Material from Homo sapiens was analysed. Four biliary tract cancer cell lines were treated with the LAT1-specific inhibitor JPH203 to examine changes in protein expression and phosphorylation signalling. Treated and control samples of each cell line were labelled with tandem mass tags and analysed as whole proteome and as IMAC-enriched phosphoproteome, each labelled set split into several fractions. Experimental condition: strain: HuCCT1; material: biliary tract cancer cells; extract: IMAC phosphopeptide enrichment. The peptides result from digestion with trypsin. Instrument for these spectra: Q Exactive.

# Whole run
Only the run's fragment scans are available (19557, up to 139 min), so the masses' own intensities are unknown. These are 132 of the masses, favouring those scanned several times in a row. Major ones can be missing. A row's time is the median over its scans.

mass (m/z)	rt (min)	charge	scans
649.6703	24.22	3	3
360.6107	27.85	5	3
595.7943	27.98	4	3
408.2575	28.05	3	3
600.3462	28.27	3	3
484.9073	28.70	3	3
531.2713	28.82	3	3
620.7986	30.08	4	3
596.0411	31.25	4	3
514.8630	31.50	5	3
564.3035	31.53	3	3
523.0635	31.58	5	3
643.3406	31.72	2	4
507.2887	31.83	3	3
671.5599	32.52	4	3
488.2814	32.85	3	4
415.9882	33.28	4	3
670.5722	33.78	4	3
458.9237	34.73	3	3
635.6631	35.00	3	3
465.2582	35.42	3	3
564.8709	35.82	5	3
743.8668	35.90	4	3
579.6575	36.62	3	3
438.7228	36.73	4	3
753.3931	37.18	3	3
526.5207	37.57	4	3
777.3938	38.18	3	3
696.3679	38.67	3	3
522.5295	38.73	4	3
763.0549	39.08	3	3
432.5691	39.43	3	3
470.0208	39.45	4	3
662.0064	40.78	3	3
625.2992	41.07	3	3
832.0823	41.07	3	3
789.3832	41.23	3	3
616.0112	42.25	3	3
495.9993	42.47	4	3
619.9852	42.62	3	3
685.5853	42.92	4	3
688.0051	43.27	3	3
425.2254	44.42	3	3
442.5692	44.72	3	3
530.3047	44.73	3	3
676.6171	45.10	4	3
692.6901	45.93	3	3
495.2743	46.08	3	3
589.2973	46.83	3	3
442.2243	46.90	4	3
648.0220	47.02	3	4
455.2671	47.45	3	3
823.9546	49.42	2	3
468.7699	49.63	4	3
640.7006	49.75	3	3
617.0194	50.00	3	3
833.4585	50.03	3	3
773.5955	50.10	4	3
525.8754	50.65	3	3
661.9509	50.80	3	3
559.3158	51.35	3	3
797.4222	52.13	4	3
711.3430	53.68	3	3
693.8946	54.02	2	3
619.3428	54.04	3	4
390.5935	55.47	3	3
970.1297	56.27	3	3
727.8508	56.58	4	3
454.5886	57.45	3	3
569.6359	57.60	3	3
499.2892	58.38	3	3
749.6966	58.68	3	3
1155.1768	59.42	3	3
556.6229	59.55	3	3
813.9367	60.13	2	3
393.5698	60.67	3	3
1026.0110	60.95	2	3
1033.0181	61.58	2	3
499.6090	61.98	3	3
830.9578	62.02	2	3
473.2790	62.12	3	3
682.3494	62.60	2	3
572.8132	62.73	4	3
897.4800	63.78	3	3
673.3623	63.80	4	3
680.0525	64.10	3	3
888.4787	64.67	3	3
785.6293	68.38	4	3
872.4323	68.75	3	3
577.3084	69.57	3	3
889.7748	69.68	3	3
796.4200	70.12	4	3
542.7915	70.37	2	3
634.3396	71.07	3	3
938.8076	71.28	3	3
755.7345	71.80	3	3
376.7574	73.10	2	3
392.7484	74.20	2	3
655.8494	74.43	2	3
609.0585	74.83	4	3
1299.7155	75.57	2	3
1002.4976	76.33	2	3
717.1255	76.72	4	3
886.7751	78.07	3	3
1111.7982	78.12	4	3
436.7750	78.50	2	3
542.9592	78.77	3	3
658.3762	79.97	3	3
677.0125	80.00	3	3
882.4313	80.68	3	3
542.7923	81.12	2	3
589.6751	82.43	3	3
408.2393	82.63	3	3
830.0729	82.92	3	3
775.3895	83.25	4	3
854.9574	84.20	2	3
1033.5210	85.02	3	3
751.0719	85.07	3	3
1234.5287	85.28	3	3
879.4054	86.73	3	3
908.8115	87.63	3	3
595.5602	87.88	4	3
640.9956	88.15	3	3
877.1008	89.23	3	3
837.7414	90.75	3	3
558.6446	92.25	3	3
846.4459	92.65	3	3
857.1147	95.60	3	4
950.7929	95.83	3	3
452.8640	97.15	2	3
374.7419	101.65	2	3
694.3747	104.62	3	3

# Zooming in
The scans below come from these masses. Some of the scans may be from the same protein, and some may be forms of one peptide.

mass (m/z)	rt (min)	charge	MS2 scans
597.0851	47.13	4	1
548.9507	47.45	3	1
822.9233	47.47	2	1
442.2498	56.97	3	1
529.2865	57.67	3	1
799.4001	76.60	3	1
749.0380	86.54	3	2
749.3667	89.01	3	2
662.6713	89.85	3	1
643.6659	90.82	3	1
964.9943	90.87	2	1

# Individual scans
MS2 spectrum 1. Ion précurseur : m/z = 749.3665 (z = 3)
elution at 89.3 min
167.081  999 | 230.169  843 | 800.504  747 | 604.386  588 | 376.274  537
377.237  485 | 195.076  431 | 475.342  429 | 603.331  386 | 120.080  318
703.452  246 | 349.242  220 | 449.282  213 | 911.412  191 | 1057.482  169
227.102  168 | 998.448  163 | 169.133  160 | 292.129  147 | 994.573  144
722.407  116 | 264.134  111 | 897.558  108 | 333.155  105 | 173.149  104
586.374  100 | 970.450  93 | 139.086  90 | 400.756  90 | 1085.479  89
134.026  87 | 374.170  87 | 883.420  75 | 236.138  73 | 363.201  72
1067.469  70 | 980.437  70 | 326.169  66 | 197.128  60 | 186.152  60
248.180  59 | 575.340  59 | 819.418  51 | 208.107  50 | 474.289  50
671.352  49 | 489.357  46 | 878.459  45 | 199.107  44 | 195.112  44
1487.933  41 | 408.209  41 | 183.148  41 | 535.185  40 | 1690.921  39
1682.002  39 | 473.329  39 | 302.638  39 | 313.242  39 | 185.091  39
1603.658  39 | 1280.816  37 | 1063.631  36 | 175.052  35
Candidate peptides:
1. [+229.1629]-FPEFC[+57.0215]SSPS[+79.9663]PPVEVK[+229.1629] picked at isotope +1 | low
2. [+229.1629]-FPEFC[+57.0215]SS[+79.9663]PSPPVEVK[+229.1629] picked at isotope +1 | very low
The peaks do not settle the modification site.
Source protein: Integrator complex subunit 3 (INTS3, Q68E01)
Peak identities (first sequence): 120.08: immonium F | 167.08: SP-H2O internal | 169.13: PV-CO internal | 185.09: SP internal | 195.11: PP internal | 197.13: PV internal | 199.11: PE-CO internal | 227.10: PE internal | 230.17: whole tag | 326.17: PVE internal | 349.24: a1 | 374.17: PEF internal | 376.27: y1 | 377.24: b1 | 400.76: y5²⁺ | 449.28: y6²⁺ | 474.29: b2 | 475.34: y2 | 575.34: a3 | 586.37: y3-H2O | 603.33: b3 | 604.39: y3 | 703.45: y4 | 800.50: y5 | 897.56: y6 | 1063.63: y8-H3PO4

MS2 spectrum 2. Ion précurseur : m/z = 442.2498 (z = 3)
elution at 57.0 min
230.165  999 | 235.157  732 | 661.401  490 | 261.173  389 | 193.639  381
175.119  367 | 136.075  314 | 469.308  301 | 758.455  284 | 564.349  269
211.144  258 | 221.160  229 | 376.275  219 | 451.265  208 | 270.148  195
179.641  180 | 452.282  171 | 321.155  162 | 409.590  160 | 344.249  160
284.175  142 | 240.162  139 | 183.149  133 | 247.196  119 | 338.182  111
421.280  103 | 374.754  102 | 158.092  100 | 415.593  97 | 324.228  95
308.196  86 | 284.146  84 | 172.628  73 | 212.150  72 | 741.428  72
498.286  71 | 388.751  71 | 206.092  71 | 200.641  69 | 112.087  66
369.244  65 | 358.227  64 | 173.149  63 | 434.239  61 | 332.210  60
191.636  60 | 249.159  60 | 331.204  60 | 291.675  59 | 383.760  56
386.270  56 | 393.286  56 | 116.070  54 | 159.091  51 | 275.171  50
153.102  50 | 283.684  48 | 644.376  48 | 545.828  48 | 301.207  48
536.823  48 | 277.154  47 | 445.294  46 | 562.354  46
Candidate peptides:
1. [+229.1629]-RT[+79.9663]PPLLYR | very high
Source protein: RNA-binding protein 15 (RBM15, Q96T37)
Peak identities: 112.09: immonium R-NH3 | 136.08: immonium Y | 158.09: y1-NH3 | 175.12: y1 | 183.15: PL-CO internal | 193.64: b1²⁺ | 211.14: PL internal | 212.15: PL internal M+1 | 235.16: b2-H3PO4²⁺ | 249.16: LY-CO internal | 277.15: LY internal | 283.68: b3-H3PO4²⁺ | 284.15: b2²⁺ | 308.20: PPL internal | 321.16: y2-NH3 | 324.23: PLL internal | 331.20: y5²⁺ | 332.21: b4-H3PO4²⁺ | 338.18: y2 | 386.27: b1 | 388.75: b5-H3PO4²⁺ | 409.59: precursor-H3PO4³⁺ | 421.28: PPLL internal | 434.24: y3-NH3 | 445.29: b6-H3PO4²⁺ | 451.27: y3 | 469.31: b2-H3PO4 | 564.35: y4 | 644.38: y5-NH3 | 661.40: y5 | 741.43: y6-NH3 | 758.46: y6

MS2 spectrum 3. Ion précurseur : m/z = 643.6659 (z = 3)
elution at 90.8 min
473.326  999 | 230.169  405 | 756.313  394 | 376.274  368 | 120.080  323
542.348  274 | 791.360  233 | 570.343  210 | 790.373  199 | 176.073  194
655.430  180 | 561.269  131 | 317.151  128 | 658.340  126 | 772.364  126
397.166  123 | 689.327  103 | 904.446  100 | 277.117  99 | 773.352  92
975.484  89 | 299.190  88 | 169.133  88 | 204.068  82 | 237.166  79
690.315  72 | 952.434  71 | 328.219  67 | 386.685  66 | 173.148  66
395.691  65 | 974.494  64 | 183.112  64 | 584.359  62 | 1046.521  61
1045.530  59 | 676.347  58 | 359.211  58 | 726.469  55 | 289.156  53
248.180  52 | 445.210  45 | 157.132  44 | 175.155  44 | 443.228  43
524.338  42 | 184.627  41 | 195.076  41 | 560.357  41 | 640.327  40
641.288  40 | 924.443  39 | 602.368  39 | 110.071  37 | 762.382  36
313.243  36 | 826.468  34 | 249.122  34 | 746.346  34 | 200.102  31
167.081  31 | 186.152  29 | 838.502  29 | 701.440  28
Candidate peptides:
1. [+229.1629]-S[+79.9663]PFDPVFEVEPK[+229.1629] | very high
Source protein: Activity-dependent neuroprotector homeobox protein (ADNP, Q9H2P0)
Peak identities: 120.08: immonium F | 230.17: whole tag | 237.17: y2²⁺ | 376.27: y1 | 397.17: b1 | 473.33: y2 | 584.36: y3-H2O | 602.37: y3 | 641.29: b3 | 658.34: b4-H3PO4 | 701.44: y4 | 756.31: b4 | 924.44: a6 | 952.43: b6

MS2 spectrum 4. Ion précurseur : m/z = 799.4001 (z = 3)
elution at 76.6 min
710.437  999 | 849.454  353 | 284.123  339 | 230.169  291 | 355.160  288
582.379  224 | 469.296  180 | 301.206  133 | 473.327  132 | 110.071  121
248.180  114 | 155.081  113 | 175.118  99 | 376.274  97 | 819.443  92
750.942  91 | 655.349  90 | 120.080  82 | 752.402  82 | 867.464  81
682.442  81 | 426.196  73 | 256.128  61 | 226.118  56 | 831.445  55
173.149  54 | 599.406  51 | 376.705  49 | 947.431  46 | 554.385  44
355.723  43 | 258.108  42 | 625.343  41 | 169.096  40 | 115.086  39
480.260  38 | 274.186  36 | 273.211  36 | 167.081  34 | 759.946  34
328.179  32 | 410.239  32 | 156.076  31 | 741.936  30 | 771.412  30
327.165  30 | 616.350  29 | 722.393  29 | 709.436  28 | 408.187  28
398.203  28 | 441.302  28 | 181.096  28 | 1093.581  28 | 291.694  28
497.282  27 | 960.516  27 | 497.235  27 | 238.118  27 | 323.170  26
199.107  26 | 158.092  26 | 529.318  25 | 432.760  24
Candidate peptides: no confident match

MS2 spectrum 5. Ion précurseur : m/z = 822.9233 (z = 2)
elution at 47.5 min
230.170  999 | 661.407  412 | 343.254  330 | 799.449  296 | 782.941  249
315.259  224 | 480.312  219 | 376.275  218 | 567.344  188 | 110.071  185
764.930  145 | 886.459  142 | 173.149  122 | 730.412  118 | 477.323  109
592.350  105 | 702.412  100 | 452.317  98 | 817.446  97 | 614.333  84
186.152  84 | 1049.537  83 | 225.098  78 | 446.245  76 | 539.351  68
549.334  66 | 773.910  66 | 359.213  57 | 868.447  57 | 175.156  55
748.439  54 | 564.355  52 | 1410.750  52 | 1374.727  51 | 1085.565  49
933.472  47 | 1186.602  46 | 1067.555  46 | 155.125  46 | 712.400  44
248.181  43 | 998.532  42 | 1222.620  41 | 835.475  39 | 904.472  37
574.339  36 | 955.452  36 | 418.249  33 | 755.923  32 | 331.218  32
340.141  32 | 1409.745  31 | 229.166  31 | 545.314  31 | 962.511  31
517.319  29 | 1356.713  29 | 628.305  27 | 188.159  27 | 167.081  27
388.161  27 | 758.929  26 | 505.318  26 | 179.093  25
Candidate peptides:
1. [+229.1629]-LHS[+79.9663]YSSPSTK[+229.1629] | low
2. [+229.1629]-LHSYS[+79.9663]SPSTK[+229.1629] | low
3. [+229.1629]-LHSYSS[+79.9663]PSTK[+229.1629] | very low
The peaks do not settle the modification site.
Source protein: RNA-binding protein 15 (RBM15, Q96T37)
Peak identities (first sequence): 110.07: immonium H | 230.17: whole tag | 315.26: a1 | 343.25: b1 | 376.28: y1 | 452.32: a2 | 477.32: y2 | 480.31: b2 | 549.33: b3-H3PO4 | 564.36: y3 | 661.41: y4 | 712.40: b4-H3PO4 | 748.44: y5 | 835.48: y6 | 886.46: b6-H3PO4 | 998.53: y7 | 1067.56: y8-H3PO4

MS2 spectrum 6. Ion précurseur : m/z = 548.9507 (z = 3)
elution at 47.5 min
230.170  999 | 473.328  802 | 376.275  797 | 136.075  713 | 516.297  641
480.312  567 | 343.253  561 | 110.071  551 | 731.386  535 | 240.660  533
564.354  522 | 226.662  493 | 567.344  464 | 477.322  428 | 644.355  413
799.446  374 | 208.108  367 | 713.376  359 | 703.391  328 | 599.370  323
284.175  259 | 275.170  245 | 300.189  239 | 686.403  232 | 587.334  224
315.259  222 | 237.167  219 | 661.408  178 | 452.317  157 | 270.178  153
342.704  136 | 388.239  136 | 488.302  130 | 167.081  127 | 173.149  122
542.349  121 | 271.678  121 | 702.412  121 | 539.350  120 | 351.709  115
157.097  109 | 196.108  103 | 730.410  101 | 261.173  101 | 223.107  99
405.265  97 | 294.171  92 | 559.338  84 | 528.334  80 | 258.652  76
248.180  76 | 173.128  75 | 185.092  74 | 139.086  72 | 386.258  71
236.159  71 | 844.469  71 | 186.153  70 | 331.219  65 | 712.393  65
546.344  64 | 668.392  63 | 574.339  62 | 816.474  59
Candidate peptides:
1. [+229.1629]-LHSYSS[+79.9663]PSTK[+229.1629] | low
2. [+229.1629]-LHSYS[+79.9663]SPSTK[+229.1629] | very low
The peaks do not settle the modification site.
Source protein: RNA-binding protein 15 (RBM15, Q96T37)
Peak identities (first sequence): 110.07: immonium H | 136.08: immonium Y | 157.10: PS-CO internal | 167.08: PS-H2O internal | 185.09: PS internal | 230.17: whole tag | 240.66: b2²⁺ | 275.17: b3-H2O²⁺ | 284.18: b3²⁺ | 315.26: a1 | 343.25: b1 | 376.28: y1 | 452.32: a2 | 477.32: y2 | 480.31: b2 | 516.30: precursor-H3PO4³⁺ | 539.35: a3 | 546.34: y3-H2O | 564.35: y3 | 567.34: b3 | 661.41: y4 | 702.41: a4 | 712.39: b4-H2O | 730.41: b4

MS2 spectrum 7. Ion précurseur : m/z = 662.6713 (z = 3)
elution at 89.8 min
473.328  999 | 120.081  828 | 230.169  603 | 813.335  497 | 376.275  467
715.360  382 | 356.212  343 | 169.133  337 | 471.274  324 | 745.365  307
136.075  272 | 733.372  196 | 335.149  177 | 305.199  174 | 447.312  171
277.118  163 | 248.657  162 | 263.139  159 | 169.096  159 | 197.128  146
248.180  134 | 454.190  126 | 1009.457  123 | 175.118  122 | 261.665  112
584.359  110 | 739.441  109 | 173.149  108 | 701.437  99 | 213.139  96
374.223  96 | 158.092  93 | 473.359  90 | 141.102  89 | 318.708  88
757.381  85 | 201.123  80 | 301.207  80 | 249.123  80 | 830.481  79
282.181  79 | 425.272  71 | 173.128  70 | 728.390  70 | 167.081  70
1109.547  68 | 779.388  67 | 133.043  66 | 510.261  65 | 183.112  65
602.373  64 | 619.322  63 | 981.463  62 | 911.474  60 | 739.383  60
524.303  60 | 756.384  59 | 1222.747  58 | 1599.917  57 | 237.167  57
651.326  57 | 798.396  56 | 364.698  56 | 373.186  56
Relative to scan 3, the neutral mass is about 57.02 Da heavier. Recurring here: scan 3's y1, y2, y2²⁺, y3 and y4. Moved by the same mass: scan 3's b1 to 454.19 (b2 here), b4 to 813.34 (b5 here), b6 to 1009.46 (b7 here).
Candidate peptides:
1. [+229.1629]-GS[+79.9663]PFDPVFEVEPK[+229.1629] | very high
Source protein: Activity-dependent neuroprotector homeobox protein (ADNP, Q9H2P0)
Peak identities: 120.08: immonium F | 169.13: PV-CO internal | 197.13: PV internal | 230.17: whole tag | 237.17: y2²⁺ | 249.12: FE-CO internal | 277.12: FE internal | 356.21: b2-H3PO4 | 376.28: y1 | 454.19: b2 | 473.33: y2 | 584.36: y3-H2O | 602.37: y3 | 701.44: y4 | 715.36: b5-H3PO4 | 813.34: b5 | 830.48: y5 | 911.47: b7-H3PO4 | 981.46: a7 | 1009.46: b7

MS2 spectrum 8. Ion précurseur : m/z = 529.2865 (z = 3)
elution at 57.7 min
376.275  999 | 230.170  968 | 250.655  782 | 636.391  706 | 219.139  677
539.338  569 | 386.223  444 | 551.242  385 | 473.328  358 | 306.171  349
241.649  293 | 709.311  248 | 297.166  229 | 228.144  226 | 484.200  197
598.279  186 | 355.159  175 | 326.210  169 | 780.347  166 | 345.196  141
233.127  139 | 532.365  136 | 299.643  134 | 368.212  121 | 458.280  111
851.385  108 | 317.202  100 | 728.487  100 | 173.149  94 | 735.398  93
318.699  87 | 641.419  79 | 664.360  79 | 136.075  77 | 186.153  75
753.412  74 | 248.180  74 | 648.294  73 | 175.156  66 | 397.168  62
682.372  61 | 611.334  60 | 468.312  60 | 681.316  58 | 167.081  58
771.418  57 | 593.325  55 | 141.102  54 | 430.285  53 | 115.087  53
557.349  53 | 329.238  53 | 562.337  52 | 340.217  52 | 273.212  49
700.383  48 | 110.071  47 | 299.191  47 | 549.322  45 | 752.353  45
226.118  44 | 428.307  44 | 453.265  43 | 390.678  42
Candidate peptides:
1. [+229.1629]-SS[+79.9663]PQAAVPYK[+229.1629] | high
2. [+229.1629]-S[+79.9663]SPQAAVPYK[+229.1629] | very low
The peaks do not settle the modification site.
Source protein: Activity-dependent neuroprotector homeobox protein (ADNP, Q9H2P0)
Peak identities (first sequence): 136.08: immonium Y | 230.17: whole tag | 317.20: b1 | 318.70: y3²⁺ | 376.28: y1 | 386.22: b2-H3PO4 | 484.20: b2 | 539.34: y2 | 611.33: b4-H3PO4 | 636.39: y3 | 681.32: a4 | 682.37: b5-H3PO4 | 709.31: b4 | 752.35: a5 | 753.41: b6-H3PO4 | 780.35: b5 | 851.39: b6

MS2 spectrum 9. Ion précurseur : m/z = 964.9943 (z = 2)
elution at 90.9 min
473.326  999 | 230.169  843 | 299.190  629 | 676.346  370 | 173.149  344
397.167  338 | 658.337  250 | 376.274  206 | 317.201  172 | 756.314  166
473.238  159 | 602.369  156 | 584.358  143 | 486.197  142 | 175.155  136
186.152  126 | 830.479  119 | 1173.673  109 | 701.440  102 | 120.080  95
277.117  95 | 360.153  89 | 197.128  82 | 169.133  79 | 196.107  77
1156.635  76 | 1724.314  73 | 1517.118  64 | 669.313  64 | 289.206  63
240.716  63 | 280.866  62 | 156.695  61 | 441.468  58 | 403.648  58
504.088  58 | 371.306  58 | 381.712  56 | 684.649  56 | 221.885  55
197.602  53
Same neutral mass as scan 3, in a different charge state and at about the same time. Shared peaks include that scan's b1, b4, y1, y2, y3 and y4.
Candidate peptides:
1. [+229.1629]-S[+79.9663]PFDPVFEVEPK[+229.1629] | very high
Source protein: Activity-dependent neuroprotector homeobox protein (ADNP, Q9H2P0)
Peak identities: 120.08: immonium F | 230.17: whole tag | 360.15: PFD internal | 376.27: y1 | 397.17: b1 | 473.24: PVFE internal | 473.33: y2 | 584.36: y3-H2O | 602.37: y3 | 658.34: b4-H3PO4 | 701.44: y4 | 756.31: b4 | 830.48: y5 | 1156.64: y8-NH3 | 1173.67: y8

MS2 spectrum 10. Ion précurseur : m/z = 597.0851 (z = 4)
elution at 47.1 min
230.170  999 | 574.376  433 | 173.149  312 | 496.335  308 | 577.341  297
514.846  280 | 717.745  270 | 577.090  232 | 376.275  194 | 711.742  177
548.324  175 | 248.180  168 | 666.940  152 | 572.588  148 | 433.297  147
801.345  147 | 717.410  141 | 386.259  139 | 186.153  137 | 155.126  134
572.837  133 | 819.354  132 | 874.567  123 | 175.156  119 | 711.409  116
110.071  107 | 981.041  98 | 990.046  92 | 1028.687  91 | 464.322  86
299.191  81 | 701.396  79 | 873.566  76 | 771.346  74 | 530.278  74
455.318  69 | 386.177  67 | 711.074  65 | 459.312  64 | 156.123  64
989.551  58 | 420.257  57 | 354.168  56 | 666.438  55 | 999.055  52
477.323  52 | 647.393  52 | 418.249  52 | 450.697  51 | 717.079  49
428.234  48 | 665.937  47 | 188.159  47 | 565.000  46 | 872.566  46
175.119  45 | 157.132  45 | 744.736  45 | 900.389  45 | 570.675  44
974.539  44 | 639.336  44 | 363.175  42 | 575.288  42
Candidate peptides:
1. [+229.1629]-SEEEDT[+79.9663]K[+229.1629]PK[+229.1629]PTK[+229.1629] | moderate
2. [+229.1629]-S[+79.9663]EEEDTK[+229.1629]PK[+229.1629]PTK[+229.1629] | very low
The peaks do not settle the modification site.
Source protein: Integrator complex subunit 3 (INTS3, Q68E01)
Peak identities (first sequence): 230.17: whole tag | 376.28: y1 | 418.25: a2 | 428.23: b2-H2O | 459.31: y2-H2O | 477.32: y2 | 514.85: y5²⁺ | 572.59: precursor-H3PO4⁴⁺ | 572.84: precursor-H3PO4⁴⁺ M+1 | 574.38: y3 | 575.29: b3 | 801.35: b5-H2O | 819.35: b5 | 1028.69: y5

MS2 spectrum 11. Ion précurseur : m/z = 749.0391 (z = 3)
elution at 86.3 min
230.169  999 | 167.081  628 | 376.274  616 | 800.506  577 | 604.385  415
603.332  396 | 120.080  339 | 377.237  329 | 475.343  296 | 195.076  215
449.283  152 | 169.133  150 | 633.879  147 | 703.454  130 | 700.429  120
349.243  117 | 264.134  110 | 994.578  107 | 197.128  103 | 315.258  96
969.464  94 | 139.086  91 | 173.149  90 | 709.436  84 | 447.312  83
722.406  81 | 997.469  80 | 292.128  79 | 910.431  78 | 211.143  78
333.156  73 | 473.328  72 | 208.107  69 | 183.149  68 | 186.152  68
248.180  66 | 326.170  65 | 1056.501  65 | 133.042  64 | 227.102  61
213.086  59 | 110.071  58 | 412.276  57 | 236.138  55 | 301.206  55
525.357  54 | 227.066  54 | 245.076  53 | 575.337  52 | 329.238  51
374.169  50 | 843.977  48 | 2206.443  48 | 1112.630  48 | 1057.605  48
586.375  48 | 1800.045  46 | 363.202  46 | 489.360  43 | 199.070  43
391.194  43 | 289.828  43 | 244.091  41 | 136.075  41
Candidate peptides:
1. [+229.1629]-FPEFC[+57.0215]SS[+79.9663]PSPPVEVK[+229.1629] | moderate
2. [+229.1629]-FPEFC[+57.0215]SSPS[+79.9663]PPVEVK[+229.1629] | very low
The peaks do not settle the modification site.
Source protein: Integrator complex subunit 3 (INTS3, Q68E01)
Peak identities (first sequence): 120.08: immonium F | 133.04: immonium C(cam) | 169.13: PV-CO internal | 197.13: PV internal | 227.10: PE internal | 230.17: whole tag | 326.17: PVE internal | 349.24: a1 | 374.17: PEF internal | 376.27: y1 | 377.24: b1 | 449.28: y6²⁺ | 475.34: y2 | 575.34: a3 | 586.38: y3-H2O | 603.33: b3 | 604.39: y3 | 703.45: y4 | 800.51: y5 | 910.43: b5 | 969.46: a6 | 997.47: b6

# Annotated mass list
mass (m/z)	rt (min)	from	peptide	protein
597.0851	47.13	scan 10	[+229.1629]-SEEEDT[+79.9663]K[+229.1629]PK[+229.1629]PTK[+229.1629] (site uncertain)	INTS3
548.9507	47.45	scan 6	[+229.1629]-LHSYSS[+79.9663]PSTK[+229.1629] (site uncertain)	RBM15
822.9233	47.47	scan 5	[+229.1629]-LHS[+79.9663]YSSPSTK[+229.1629] (site uncertain)	RBM15
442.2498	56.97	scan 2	[+229.1629]-RT[+79.9663]PPLLYR	RBM15
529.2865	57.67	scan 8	[+229.1629]-SS[+79.9663]PQAAVPYK[+229.1629] (site uncertain)	ADNP
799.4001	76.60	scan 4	unlabelled	-
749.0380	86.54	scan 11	[+229.1629]-FPEFC[+57.0215]SS[+79.9663]PSPPVEVK[+229.1629] (site uncertain)	INTS3
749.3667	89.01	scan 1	[+229.1629]-FPEFC[+57.0215]SSPS[+79.9663]PPVEVK[+229.1629] picked at isotope +1 (site uncertain)	INTS3
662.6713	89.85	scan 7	[+229.1629]-GS[+79.9663]PFDPVFEVEPK[+229.1629]	ADNP
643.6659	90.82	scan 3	[+229.1629]-S[+79.9663]PFDPVFEVEPK[+229.1629]	ADNP
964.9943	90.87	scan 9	[+229.1629]-S[+79.9663]PFDPVFEVEPK[+229.1629]	ADNP

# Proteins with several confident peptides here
- Scans 1, 10 and 11: 2 peptides of Integrator complex subunit 3 (INTS3, Q68E01). These scans cover residues 494-508 and 1018-1029 of its 1043 residues.
- Scans 2, 5 and 6: 2 peptides of RNA-binding protein 15 (RBM15, Q96T37). These scans cover residues 123-132 and 567-574 of its 977 residues.
- Scans 3, 7, 8 and 9: 3 peptides of Activity-dependent neuroprotector homeobox protein (ADNP, Q9H2P0). These scans cover residues 607-616 and 890-902 of its 1102 residues.